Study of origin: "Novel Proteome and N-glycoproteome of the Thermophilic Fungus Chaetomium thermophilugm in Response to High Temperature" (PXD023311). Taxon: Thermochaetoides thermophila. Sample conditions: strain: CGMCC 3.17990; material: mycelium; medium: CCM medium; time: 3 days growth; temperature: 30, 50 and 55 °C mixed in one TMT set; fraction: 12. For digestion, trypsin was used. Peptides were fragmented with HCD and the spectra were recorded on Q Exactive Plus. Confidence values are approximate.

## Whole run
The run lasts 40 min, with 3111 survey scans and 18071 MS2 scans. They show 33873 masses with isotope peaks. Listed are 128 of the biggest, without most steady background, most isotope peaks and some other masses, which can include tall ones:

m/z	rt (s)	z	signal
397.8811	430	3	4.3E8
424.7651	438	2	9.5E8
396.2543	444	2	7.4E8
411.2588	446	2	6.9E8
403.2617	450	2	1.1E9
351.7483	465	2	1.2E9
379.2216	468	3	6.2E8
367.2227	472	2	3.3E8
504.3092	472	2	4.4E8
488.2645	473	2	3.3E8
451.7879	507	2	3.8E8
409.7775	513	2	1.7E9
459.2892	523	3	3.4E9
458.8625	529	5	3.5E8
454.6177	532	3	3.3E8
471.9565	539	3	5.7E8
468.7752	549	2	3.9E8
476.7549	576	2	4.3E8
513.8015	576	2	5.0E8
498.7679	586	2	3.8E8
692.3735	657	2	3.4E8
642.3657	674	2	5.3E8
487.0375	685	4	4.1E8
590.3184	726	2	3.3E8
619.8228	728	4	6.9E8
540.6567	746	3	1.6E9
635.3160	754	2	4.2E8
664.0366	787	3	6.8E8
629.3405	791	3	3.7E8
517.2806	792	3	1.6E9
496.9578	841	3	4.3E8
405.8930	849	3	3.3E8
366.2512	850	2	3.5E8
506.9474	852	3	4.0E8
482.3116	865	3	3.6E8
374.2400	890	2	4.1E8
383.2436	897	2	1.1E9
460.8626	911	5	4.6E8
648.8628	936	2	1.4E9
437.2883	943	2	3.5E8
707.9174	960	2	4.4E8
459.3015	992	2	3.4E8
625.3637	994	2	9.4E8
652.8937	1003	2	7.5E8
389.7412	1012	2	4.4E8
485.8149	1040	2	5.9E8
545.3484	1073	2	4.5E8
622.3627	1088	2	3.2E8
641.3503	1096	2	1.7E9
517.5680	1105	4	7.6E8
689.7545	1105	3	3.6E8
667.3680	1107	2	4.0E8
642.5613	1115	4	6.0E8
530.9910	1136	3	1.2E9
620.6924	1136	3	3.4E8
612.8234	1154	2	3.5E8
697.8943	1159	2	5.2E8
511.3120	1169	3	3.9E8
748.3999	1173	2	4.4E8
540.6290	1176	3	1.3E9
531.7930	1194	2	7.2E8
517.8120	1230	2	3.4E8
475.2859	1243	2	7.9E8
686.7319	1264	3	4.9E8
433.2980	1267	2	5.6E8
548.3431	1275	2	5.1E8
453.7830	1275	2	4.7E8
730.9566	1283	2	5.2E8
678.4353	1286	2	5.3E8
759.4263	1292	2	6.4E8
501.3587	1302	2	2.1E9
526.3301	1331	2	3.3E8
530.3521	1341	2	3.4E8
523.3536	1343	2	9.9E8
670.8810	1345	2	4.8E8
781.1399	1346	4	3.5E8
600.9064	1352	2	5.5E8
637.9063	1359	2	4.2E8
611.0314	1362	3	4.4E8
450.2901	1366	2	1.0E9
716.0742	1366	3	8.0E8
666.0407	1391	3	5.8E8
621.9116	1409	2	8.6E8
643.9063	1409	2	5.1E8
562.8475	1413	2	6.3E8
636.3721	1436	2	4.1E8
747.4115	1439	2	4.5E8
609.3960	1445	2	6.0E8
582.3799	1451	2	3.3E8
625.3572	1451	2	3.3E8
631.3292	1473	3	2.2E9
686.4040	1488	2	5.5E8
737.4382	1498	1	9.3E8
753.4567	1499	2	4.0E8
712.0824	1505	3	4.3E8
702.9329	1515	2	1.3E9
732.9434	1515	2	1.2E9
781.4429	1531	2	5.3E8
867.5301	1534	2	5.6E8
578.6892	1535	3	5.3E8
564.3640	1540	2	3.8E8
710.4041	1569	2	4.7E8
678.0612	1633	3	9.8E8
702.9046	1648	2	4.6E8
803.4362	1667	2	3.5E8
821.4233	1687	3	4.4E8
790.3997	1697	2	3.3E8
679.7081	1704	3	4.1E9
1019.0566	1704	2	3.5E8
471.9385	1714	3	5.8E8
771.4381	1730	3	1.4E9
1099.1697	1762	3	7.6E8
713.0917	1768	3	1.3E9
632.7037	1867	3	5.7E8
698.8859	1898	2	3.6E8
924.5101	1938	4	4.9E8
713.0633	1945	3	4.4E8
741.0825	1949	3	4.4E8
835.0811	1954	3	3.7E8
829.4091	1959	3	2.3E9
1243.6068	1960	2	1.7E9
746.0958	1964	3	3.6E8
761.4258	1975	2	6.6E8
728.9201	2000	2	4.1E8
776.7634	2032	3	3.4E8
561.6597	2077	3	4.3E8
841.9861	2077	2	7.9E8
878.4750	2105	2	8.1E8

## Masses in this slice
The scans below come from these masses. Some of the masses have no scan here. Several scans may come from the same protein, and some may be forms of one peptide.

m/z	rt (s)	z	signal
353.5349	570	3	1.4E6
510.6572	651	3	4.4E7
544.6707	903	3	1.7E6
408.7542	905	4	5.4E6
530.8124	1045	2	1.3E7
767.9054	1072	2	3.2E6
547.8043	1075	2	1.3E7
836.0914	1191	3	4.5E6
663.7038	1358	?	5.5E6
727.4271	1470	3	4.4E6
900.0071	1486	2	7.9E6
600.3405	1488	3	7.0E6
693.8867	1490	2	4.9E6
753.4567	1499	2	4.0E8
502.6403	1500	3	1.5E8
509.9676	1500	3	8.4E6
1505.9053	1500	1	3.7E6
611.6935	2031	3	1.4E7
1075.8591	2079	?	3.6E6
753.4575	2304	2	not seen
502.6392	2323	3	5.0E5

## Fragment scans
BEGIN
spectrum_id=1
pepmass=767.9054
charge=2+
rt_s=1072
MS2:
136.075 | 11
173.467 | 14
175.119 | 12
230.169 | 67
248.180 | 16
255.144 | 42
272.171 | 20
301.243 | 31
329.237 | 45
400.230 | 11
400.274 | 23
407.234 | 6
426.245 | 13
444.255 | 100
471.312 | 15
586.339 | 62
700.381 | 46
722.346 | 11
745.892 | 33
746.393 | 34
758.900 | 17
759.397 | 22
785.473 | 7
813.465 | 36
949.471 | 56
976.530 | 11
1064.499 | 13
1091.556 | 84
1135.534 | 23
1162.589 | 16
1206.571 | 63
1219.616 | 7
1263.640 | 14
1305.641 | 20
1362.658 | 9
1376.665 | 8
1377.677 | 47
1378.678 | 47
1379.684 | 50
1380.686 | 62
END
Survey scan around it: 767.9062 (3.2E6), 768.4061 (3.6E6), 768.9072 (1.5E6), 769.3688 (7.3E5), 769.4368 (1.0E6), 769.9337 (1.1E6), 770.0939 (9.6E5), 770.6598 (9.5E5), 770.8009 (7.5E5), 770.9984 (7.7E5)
Peak assignments:
y1 +R 175.12
y2 +P 272.17
y4 +AT 444.26
y6 +YD 722.35
y8 +NI 949.47
y9 +D 1064.50
y10 +A 1135.53
y11 +A 1206.57
b1 +[TMT6plex]-V 329.24
b2 +A 400.27
b3 +A 471.31
b4 +D 586.34
b5 +N 700.38
b6 +I 813.47
b7 +Y 976.53
b8 +D 1091.56
b9 +A 1162.59
b10 +T 1263.64
y2-NH3 255.14
y4-H2O 426.25
a1 301.24
a6 785.47
precursor-H2O++ 758.90
precursor-NH3++ 759.40
Imm-Y 136.08
intact tag 230.17
Proposed sequence: [TMT6plex]-VAADNIYDATPR (confidence 0.99)
Source protein: Uncharacterized protein (CTHT_0011520, G0S0W9, Chaetomium thermophilum)

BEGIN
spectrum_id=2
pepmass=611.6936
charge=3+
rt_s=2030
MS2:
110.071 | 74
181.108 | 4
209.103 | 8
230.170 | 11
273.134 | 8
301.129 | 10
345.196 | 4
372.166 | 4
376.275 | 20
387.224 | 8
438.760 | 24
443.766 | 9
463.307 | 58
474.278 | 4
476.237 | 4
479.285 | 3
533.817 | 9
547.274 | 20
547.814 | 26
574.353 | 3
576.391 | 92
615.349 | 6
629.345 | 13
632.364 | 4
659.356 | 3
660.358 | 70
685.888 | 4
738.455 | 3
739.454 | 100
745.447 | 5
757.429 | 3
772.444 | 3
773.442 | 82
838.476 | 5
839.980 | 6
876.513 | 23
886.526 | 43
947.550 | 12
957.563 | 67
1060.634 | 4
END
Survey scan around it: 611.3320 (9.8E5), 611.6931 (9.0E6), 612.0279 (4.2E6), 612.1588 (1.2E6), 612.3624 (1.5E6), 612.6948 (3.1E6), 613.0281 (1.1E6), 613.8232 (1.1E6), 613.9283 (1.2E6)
Peak assignments:
y1 +K[TMT6plex] 376.28
y2 +S 463.31
y3 +L 576.39
y4 +Y 739.45
y5 +H 876.51
y5++ 438.76
y6 +A 947.55
y6++ 474.28
y7 +L 1060.63
b1 +[TMT6plex]-D 345.20
b2 +M 476.24
b3 +A 547.27
b4 +L 660.36
b5 +I 773.44
b6 +L 886.53
b7 +A 957.56
b8++ +H 547.81
b9++ +Y 629.35
b10++ +L 685.89
a4 632.36
a5 745.45
AH-CO internal 181.11
AH internal 209.10
HY-CO internal 273.13
HY internal 301.13
AHY internal 372.17
Imm-H 110.07
intact tag 230.17
Proposed sequence: [TMT6plex]-DMALILAHYLSK[TMT6plex] (confidence 0.99)
Source protein: DUF2470 domain-containing protein (CTHT_0006410, G0RYE5, Chaetomium thermophilum)

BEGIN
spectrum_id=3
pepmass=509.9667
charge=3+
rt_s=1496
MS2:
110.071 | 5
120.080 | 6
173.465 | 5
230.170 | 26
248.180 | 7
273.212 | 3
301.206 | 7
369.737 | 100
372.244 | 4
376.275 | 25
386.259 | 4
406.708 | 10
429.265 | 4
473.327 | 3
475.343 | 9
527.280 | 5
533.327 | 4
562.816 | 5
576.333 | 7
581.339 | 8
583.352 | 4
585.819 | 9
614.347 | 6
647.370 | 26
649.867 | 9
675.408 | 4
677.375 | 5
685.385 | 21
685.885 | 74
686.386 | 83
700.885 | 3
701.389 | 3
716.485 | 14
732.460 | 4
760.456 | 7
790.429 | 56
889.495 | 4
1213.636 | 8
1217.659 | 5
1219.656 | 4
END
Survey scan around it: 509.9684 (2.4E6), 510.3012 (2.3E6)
Peak assignments:
y1 +K[TMT6plex] 376.28
y2 +V 475.34
y4 +IQ 716.49
y9++ 614.35
b1 +[TMT6plex]-A 301.21
b2 +A 372.24
b3 +G 429.27
b4 +F 576.33
b5 +V 675.41
a1 273.21
Imm-F 120.08
intact tag 230.17
Proposed sequence: [TMT6plex]-AAGFVDIQVK[TMT6plex] with a sodium ion in place of a proton (+21.982 Da) (unlocalised) (confidence 0.40)
Source protein: Methyltransferase-like protein (CTHT_0072220, G0SFV0, Chaetomium thermophilum), if the peptide is right

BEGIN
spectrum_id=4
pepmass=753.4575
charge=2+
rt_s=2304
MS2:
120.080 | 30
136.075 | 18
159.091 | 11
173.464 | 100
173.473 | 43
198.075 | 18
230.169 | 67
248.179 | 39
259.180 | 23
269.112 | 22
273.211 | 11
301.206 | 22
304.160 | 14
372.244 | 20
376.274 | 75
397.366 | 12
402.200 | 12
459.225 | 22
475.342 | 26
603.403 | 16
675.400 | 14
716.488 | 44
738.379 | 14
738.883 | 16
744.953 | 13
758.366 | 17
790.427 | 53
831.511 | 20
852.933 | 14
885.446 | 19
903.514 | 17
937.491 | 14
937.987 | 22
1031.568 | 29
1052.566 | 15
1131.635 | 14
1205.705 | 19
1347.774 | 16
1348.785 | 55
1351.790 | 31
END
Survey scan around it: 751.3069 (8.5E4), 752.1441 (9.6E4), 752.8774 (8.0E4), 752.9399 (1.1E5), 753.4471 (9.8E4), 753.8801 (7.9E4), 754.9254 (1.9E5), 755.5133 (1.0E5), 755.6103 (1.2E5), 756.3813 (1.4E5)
Peak assignments:
y1 +K[TMT6plex] 376.27
y2 +V 475.34
y3 +Q 603.40
y4 +I 716.49
y5 +D 831.51
y9 1205.71
b1 +[TMT6plex]-A 301.21
b2 +A 372.24
b5 +GFV 675.40
b6 +D 790.43
b7 +I 903.51
b8 +Q 1031.57
a1 273.21
Imm-F 120.08
intact tag 230.17
Proposed sequence: [TMT6plex]-AAGFVDIQVK[TMT6plex] (confidence 0.99)
Source protein: Methyltransferase-like protein (CTHT_0072220, G0SFV0, Chaetomium thermophilum)

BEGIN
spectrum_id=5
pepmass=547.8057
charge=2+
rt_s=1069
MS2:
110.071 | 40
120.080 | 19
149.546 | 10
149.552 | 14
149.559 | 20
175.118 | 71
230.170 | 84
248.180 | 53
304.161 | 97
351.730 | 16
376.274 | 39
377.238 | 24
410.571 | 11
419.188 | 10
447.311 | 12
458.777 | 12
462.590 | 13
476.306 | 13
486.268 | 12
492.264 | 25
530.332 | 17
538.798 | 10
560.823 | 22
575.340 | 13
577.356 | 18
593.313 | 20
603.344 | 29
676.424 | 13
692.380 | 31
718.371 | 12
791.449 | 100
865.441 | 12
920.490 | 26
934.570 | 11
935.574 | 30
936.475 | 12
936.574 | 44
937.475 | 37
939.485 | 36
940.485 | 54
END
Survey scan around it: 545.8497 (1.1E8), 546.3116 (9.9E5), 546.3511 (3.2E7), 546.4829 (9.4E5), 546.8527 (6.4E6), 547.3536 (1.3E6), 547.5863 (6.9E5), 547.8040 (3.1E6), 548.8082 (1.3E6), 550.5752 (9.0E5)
Peak assignments:
y1 +R 175.12
y2 +E 304.16
y5 +TVV 603.34
y6 +D 718.37
b1 +[TMT6plex]-F 377.24
b2 +D 492.26
b3 +T 593.31
b4 +V 692.38
b5 +V 791.45
b6 +E 920.49
precursor-H2O++ 538.80
Imm-F 120.08
intact tag 230.17
Proposed sequence: [TMT6plex]-FDTVVER (confidence 0.85)
Source protein: DUF2470 domain-containing protein (CTHT_0006410, G0RYE5, Chaetomium thermophilum)

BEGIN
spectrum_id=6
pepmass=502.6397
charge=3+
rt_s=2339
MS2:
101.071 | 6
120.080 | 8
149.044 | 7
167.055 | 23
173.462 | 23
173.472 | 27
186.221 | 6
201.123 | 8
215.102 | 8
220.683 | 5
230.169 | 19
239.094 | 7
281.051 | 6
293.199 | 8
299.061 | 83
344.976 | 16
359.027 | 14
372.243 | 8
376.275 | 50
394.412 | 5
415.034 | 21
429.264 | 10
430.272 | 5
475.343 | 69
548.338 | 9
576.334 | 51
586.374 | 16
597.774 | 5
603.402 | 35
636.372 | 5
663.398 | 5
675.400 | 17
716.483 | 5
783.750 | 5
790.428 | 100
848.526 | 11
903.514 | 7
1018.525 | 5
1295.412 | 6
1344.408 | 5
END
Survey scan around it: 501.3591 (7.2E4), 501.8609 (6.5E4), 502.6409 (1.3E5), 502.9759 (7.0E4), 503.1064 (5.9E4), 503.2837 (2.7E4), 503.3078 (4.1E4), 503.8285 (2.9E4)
Same neutral mass as scan 4, at another charge. Shared peaks include that scan's b2, b5, b6, b7, y1, y2, y3 and y4.
Peak assignments:
y1 +K[TMT6plex] 376.28
y2 +V 475.34
y3 +Q 603.40
y4 +I 716.48
b2 +[TMT6plex]-AA 372.24
b3 +G 429.26
b4 +F 576.33
b5 +V 675.40
b6 +D 790.43
b7 +I 903.51
y3-NH3 586.37
a4 548.34
VD internal 215.10
Imm-Q 101.07
Imm-F 120.08
intact tag 230.17
Proposed sequence: [TMT6plex]-AAGFVDIQVK[TMT6plex] (confidence 0.99)
Source protein: Methyltransferase-like protein (CTHT_0072220, G0SFV0, Chaetomium thermophilum)

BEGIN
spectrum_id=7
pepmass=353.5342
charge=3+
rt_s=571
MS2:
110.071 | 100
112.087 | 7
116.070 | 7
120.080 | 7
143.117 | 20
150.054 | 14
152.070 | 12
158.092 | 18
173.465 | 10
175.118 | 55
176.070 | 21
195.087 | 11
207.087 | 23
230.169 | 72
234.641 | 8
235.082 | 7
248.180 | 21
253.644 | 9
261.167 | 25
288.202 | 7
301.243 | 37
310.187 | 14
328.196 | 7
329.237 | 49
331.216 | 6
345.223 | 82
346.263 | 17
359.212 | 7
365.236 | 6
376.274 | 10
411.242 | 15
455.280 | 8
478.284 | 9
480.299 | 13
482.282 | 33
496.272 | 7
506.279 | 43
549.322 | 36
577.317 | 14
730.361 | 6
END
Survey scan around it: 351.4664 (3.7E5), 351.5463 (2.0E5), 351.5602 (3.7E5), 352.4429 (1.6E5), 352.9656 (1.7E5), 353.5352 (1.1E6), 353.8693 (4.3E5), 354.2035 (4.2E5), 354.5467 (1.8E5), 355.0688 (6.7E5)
Peak assignments: no assignments
Proposed sequence: not identified

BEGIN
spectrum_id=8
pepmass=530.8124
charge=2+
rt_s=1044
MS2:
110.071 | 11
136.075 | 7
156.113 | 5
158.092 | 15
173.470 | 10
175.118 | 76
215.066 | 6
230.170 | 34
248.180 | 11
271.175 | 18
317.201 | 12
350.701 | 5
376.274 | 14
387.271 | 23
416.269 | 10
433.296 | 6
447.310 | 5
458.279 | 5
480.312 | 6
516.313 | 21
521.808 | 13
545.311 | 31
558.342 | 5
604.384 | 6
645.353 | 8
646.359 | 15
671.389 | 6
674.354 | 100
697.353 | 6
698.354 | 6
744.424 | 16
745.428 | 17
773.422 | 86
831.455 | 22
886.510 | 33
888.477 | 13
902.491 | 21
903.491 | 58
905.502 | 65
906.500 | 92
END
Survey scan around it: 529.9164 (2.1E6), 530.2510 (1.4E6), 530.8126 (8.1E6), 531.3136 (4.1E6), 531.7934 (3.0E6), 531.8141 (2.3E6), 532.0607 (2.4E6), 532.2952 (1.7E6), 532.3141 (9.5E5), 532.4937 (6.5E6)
Peak assignments:
y1 +R 175.12
y3 +VL 387.27
y4 +E 516.31
y5 +E 645.35
y6 +V 744.42
b1 +[TMT6plex]-S 317.20
b2 +V 416.27
b3 +E 545.31
b4 +E 674.35
b5 +V 773.42
b6 +L 886.51
y1-NH3 158.09
y2-NH3 271.18
a4 646.36
a5 745.43
precursor-H2O++ 521.81
intact tag 230.17
Proposed sequence: [TMT6plex]-SVEEVLR (confidence 0.99)
Source protein: MICOS complex subunit MIC12 (CTHT_0051960, G0SDJ0, Chaetomium thermophilum)

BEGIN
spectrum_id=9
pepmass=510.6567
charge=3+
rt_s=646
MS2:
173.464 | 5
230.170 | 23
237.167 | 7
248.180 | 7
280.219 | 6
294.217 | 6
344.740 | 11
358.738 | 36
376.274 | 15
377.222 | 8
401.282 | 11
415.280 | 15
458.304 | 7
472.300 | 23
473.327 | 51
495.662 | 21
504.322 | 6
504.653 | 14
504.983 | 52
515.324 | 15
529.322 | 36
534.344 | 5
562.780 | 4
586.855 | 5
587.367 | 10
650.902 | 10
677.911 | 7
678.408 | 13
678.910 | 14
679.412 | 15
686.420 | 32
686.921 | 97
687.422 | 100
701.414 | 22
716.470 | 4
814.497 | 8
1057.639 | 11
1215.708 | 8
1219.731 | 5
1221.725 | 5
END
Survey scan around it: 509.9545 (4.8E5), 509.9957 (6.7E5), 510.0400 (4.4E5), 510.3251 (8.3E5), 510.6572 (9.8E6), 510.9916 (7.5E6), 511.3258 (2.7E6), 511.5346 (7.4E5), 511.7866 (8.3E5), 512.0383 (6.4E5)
Peak assignments:
y1 +K[TMT6plex] 376.27
y2 +P 473.33
y2++ 237.17
y3 +N 587.37
y4 +N 701.41
y5 +I 814.50
b1++ +[TMT6plex]-K[TMT6plex] 294.22
b2 +E 716.47
b2++ 358.74
b3++ +I 415.28
b4++ +N 472.30
b5 +N 1057.64
b5++ 529.32
precursor-H2O+++ 504.65
precursor-NH3+++ 504.98
intact tag 230.17
Proposed sequence: [TMT6plex]-K[TMT6plex]EINNPK[TMT6plex] (confidence 0.55); alternatively [TMT6plex]-K[TMT6plex]ELNNPK[TMT6plex] (confidence 0.40)
Mass alone cannot separate the I and L versions.
Source protein: Methyltransferase-like protein (CTHT_0072220, G0SFV0, Chaetomium thermophilum)

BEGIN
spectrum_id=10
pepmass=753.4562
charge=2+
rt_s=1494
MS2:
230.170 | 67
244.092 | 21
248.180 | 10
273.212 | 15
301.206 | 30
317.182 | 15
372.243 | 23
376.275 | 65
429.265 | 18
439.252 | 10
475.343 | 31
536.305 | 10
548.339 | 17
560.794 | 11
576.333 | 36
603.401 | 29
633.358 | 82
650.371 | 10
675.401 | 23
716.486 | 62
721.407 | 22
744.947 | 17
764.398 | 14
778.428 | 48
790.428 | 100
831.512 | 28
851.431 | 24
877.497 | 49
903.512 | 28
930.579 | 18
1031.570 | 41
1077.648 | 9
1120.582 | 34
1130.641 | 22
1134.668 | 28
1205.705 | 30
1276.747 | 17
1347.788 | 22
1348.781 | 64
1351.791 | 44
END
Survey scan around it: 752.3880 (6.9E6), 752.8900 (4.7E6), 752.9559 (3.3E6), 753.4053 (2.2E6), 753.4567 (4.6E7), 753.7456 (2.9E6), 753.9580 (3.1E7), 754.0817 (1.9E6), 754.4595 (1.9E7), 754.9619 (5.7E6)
Same neutral mass as scan 6, in a different charge state, but 14 min earlier. Recurring here: scan 6's b4, b5, b6, b7, y1, y2, y3 and y4.
Peak assignments:
y1 +K[TMT6plex] 376.28
y2 +V 475.34
y3 +Q 603.40
y4 +I 716.49
y5 +D 831.51
y6 +V 930.58
y7 +F 1077.65
y8 +G 1134.67
y9 +A 1205.71
b1 +[TMT6plex]-A 301.21
b2 +A 372.24
b3 +G 429.27
b4 +F 576.33
b5 +V 675.40
b6 +D 790.43
b7 +I 903.51
b8 +Q 1031.57
b9 +V 1130.64
a1 273.21
a4 548.34
precursor-NH3++ 744.95
intact tag 230.17
Proposed sequence: [TMT6plex]-AAGFVDIQVK[TMT6plex] (confidence 0.99)
Source protein: Methyltransferase-like protein (CTHT_0072220, G0SFV0, Chaetomium thermophilum)

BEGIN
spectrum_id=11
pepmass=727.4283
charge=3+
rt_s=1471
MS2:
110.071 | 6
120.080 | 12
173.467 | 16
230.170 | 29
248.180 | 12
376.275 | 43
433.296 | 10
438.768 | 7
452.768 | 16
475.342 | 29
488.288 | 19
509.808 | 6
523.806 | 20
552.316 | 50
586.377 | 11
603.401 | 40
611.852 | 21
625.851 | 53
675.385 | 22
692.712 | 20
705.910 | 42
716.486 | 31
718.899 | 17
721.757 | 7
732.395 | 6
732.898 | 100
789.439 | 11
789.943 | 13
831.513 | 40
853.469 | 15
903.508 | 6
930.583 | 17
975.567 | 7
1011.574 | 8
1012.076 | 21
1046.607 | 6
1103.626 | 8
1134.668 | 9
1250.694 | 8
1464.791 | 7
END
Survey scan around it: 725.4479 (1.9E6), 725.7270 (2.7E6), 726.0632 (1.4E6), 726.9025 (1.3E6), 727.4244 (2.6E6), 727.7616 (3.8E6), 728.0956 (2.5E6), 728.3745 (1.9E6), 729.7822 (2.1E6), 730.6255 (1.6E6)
Compared with scan 4, this peptide measures about 674.36 Da heavier. The peaks in common include that scan's y1, y2, y3, y4 and y5. Moved by the same mass: that scan's b1 to 975.57 (b5 here), b2 to 1046.61 (b6 here), b6 to 1464.79 (b10 here).
Peak assignments:
y1 +K[TMT6plex] 376.28
y2 +V 475.34
y3 +Q 603.40
y4 +I 716.49
y5 +D 831.51
y6 +V 930.58
y8 +GF 1134.67
b4++ 452.77
b5 +A 975.57
b5++ 488.29
b6 +A 1046.61
b6++ 523.81
b7 +G 1103.63
b7++ 552.32
b8 +F 1250.69
b8++ 625.85
b9++ +V 675.39
b10 +D 1464.79
b10++ 732.90
b11++ +I 789.44
b12++ +Q 853.47
y3-NH3 586.38
precursor-NH3+++ 721.76
Imm-F 120.08
intact tag 230.17
b11++ isotope 789.94
Proposed sequence: [TMT6plex]-K[TMT6plex]GMEAAGFVDIQVK[TMT6plex] (confidence 0.99)
Source protein: Methyltransferase-like protein (CTHT_0072220, G0SFV0, Chaetomium thermophilum)

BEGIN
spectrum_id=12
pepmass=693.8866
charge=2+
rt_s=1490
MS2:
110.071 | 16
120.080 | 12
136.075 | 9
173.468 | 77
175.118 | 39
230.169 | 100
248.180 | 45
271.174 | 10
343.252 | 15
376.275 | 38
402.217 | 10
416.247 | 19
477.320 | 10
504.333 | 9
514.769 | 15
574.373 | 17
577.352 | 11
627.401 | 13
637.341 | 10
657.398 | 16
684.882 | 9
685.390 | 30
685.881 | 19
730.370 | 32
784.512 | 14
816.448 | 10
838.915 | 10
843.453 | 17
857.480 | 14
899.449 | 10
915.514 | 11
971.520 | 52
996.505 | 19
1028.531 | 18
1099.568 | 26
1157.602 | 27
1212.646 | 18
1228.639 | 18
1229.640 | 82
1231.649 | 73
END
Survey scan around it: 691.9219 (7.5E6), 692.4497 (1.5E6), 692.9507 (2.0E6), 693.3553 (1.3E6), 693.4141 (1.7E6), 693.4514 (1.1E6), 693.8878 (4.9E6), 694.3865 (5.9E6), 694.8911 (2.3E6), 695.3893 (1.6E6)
Peak assignments:
y1 +R 175.12
y6 657.40
y8 +AE 857.48
b1 +[TMT6plex]-W 416.25
b4 +NAE 730.37
b5 +L 843.45
b6 +Q 971.52
b7 +G 1028.53
b8 +A 1099.57
b9 +L 1212.65
y2-NH3 271.17
precursor-H2O++ 684.88
intact tag 230.17
Proposed sequence: [TMT6plex]-WNAELQGALR (confidence 0.99)
Source protein: MICOS complex subunit MIC12 (CTHT_0051960, G0SDJ0, Chaetomium thermophilum)

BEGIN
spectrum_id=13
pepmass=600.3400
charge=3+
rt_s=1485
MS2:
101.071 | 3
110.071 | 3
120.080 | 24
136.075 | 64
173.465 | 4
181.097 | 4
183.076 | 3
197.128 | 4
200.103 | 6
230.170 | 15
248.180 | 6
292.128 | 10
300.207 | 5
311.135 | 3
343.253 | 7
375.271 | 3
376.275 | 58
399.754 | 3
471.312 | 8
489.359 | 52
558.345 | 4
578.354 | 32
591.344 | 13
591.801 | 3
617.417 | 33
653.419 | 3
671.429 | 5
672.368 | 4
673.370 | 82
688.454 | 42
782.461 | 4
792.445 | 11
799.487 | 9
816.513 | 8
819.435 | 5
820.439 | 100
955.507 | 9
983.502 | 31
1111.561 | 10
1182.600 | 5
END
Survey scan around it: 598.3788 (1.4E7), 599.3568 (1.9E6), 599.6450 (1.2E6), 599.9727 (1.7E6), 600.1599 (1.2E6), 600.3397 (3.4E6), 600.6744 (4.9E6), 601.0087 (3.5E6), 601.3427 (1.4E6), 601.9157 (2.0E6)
Peak assignments:
y1 +K[TMT6plex] 376.28
y2 +L 489.36
y3 +Q 617.42
y4 +A 688.45
y5 +Q 816.51
b1 +[TMT6plex]-L 343.25
b2 +Q 471.31
b3 +S 558.35
b4 +D 673.37
b5 +F 820.44
b6 +Y 983.50
b7 +Q 1111.56
b8 +A 1182.60
y4-NH3 671.43
y5-NH3 799.49
a5 792.45
a6 955.51
QA internal 200.10
YQ internal 292.13
Imm-Q 101.07
Imm-F 120.08
Imm-Y 136.08
intact tag 230.17
Proposed sequence: [TMT6plex]-LQSDFYQAQLK[TMT6plex] (confidence 0.99)
Source protein: Mitochondrial carrier protein rim2-like protein (CTHT_0011570, G0S0X4, Chaetomium thermophilum)

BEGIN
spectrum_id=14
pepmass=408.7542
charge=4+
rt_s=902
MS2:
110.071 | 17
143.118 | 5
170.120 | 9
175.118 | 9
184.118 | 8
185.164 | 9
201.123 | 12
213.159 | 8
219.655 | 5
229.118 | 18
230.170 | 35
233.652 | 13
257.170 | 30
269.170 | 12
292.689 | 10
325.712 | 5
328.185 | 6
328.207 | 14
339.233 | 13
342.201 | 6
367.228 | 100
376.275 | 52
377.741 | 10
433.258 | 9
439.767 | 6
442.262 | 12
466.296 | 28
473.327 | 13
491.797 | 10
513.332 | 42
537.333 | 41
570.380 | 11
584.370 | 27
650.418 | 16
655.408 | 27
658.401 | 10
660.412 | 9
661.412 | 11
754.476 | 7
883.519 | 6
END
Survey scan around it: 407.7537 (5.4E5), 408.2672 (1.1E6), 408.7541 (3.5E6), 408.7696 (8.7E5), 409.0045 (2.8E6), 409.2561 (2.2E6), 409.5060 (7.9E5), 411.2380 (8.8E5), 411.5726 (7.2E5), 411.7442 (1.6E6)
Peak assignments:
y1 +K[TMT6plex] 376.28
y2 +H 513.33
y2++ 257.17
y3 +A 584.37
y3++ 292.69
y4 +A 655.41
y4++ 328.21
y5 +V 754.48
y5++ 377.74
y6 +E 883.52
y6++ 442.26
y7++ +V 491.80
b1 +[TMT6plex]-H 367.23
b1++ 184.12
b2 +V 466.30
b2++ 233.65
b3 +A 537.33
b3++ 269.17
b4 +L 650.42
b4++ 325.71
b6++ +VE 439.77
y6-H2O++ 433.26
a1 339.23
LV-CO internal 185.16
VE-CO internal 201.12
LV internal 213.16
VE internal 229.12
VEV internal 328.19
LVE internal 342.20
Imm-H 110.07
intact tag 230.17
Proposed sequence: [TMT6plex]-HVALVEVAAHK[TMT6plex] (confidence 0.99)
Source protein: Uncharacterized protein (CTHT_0054300, G0SBP4, Chaetomium thermophilum)

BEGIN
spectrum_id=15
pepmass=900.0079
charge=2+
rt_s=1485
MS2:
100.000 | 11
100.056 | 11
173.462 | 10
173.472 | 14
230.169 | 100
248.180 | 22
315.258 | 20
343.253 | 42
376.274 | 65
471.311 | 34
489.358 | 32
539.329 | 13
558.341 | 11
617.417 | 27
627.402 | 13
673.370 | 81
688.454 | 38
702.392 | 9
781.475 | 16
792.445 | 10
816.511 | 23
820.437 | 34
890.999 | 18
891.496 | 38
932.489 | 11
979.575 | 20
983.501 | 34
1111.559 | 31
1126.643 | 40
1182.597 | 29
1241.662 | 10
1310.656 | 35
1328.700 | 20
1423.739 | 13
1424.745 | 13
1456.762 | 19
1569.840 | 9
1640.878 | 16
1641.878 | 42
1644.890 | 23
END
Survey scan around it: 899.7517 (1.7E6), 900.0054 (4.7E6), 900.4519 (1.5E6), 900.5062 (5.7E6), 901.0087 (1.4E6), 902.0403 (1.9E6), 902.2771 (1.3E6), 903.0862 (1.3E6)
The same neutral mass as scan 13, in a different charge state and at about the same time. Shared peaks include that scan's b6, b7, b8, y1, y2, y3, y4 and y5.
Peak assignments:
y1 +K[TMT6plex] 376.27
y2 +L 489.36
y3 +Q 617.42
y4 +A 688.45
y5 +Q 816.51
y6 +Y 979.58
y7 +F 1126.64
y8 +D 1241.66
y9 +S 1328.70
y10 +Q 1456.76
b1 +[TMT6plex]-L 343.25
b2 +Q 471.31
b3 +S 558.34
b4 +D 673.37
b5 +F 820.44
b6 +Y 983.50
b7 +Q 1111.56
b8 +A 1182.60
b9 +Q 1310.66
b10 +L 1423.74
a1 315.26
a5 792.45
precursor-H2O++ 891.00
precursor-NH3++ 891.50
intact tag 230.17
b10 isotope 1424.75
Proposed sequence: [TMT6plex]-LQSDFYQAQLK[TMT6plex] (confidence 0.99)
Source protein: Mitochondrial carrier protein rim2-like protein (CTHT_0011570, G0S0X4, Chaetomium thermophilum)

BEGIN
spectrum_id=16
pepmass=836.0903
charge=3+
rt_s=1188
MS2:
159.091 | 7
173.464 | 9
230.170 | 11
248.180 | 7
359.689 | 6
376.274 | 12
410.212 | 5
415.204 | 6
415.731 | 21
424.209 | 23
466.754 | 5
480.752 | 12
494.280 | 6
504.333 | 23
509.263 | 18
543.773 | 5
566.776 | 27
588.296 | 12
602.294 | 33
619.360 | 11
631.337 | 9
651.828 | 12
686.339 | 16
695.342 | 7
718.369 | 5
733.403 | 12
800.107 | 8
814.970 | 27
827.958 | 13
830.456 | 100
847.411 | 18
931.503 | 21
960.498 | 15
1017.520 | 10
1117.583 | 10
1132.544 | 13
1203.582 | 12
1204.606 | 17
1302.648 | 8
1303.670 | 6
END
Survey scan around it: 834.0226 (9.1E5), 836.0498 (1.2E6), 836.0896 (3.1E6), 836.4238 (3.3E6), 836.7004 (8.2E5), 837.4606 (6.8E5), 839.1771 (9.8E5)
Peak assignments:
y1 +K[TMT6plex] 376.27
y2 +Q 504.33
y3 +D 619.36
y4 +N 733.40
y5 +P 830.46
y5++ 415.73
y6 +T 931.50
y7 +W 1117.58
y8 +S 1204.61
y9 +V 1303.67
b2 +[TMT6plex]-TY 494.28
b3 +H 631.34
b4 +S 718.37
b4++ 359.69
b5 +E 847.41
b5++ 424.21
b6 +I 960.50
b6++ 480.75
b7 +G 1017.52
b7++ 509.26
b8 +N[Deamidated] 1132.54
b8++ 566.78
b9 +A 1203.58
b9++ 602.29
b10 +V 1302.65
b10++ 651.83
b11++ +S 695.34
b5-H2O++ 415.20
b11-H2O++ 686.34
Imm-W 159.09
intact tag 230.17
Proposed sequence: [TMT6plex]-TYHSEIGN[Deamidated]AVSWTPNDQK[TMT6plex] (confidence 0.99)
Source protein: Methyltransferase-like protein (CTHT_0072220, G0SFV0, Chaetomium thermophilum)

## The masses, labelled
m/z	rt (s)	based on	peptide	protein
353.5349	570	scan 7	unknown	-
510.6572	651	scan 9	[TMT6plex]-K[TMT6plex]EINNPK[TMT6plex] (I or L uncertain)	Methyltransferase-like protein (G0SFV0)
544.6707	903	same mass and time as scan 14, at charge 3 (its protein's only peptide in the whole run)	[TMT6plex]-HVALVEVAAHK[TMT6plex]	Uncharacterized protein (G0SBP4) (rests on one peptide)
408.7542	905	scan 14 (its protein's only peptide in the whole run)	[TMT6plex]-HVALVEVAAHK[TMT6plex]	Uncharacterized protein (G0SBP4) (rests on one peptide)
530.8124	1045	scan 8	[TMT6plex]-SVEEVLR	MICOS complex subunit MIC12 (G0SDJ0)
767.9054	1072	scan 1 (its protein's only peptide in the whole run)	[TMT6plex]-VAADNIYDATPR	Uncharacterized protein (G0S0W9) (rests on one peptide)
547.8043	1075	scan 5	[TMT6plex]-FDTVVER	DUF2470 domain-containing protein (G0RYE5)
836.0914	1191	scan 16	[TMT6plex]-TYHSEIGN[Deamidated]AVSWTPNDQK[TMT6plex]	Methyltransferase-like protein (G0SFV0)
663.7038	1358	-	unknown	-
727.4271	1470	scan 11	[TMT6plex]-K[TMT6plex]GMEAAGFVDIQVK[TMT6plex]	Methyltransferase-like protein (G0SFV0)
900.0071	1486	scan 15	[TMT6plex]-LQSDFYQAQLK[TMT6plex]	Mitochondrial carrier protein rim2-like protein (G0S0X4)
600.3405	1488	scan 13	[TMT6plex]-LQSDFYQAQLK[TMT6plex]	Mitochondrial carrier protein rim2-like protein (G0S0X4)
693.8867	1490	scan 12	[TMT6plex]-WNAELQGALR	MICOS complex subunit MIC12 (G0SDJ0)
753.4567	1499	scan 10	[TMT6plex]-AAGFVDIQVK[TMT6plex]	Methyltransferase-like protein (G0SFV0)
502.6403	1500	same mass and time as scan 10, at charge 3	[TMT6plex]-AAGFVDIQVK[TMT6plex]	Methyltransferase-like protein (G0SFV0)
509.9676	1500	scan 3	[TMT6plex]-AAGFVDIQVK[TMT6plex] + a sodium ion in place of a proton (+21.982 Da) (site open) (only a guess)	Methyltransferase-like protein (G0SFV0), if the peptide is right
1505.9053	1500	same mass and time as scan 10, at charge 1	[TMT6plex]-AAGFVDIQVK[TMT6plex]	Methyltransferase-like protein (G0SFV0)
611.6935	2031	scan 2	[TMT6plex]-DMALILAHYLSK[TMT6plex]	DUF2470 domain-containing protein (G0RYE5)
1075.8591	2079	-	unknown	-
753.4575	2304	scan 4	[TMT6plex]-AAGFVDIQVK[TMT6plex]	Methyltransferase-like protein (G0SFV0)
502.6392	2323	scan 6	[TMT6plex]-AAGFVDIQVK[TMT6plex]	Methyltransferase-like protein (G0SFV0)

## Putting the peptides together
- Scans 2 and 5: 2 peptides of DUF2470 domain-containing protein (CTHT_0006410, G0RYE5, Chaetomium thermophilum). These scans cover residues 24-35 and 243-249 of its 258 residues.
- Scans 4, 6, 9, 10, 11 and 16: 4 peptides of Methyltransferase-like protein (CTHT_0072220, G0SFV0, Chaetomium thermophilum). These scans cover residues 68-85, 258-271 and 329-335 of its 353 residues. Scan 3 may belong here too.
- Scans 8 and 12: 2 peptides of MICOS complex subunit MIC12 (CTHT_0051960, G0SDJ0, Chaetomium thermophilum). These scans cover residues 112-121 and 305-311 of its 328 residues.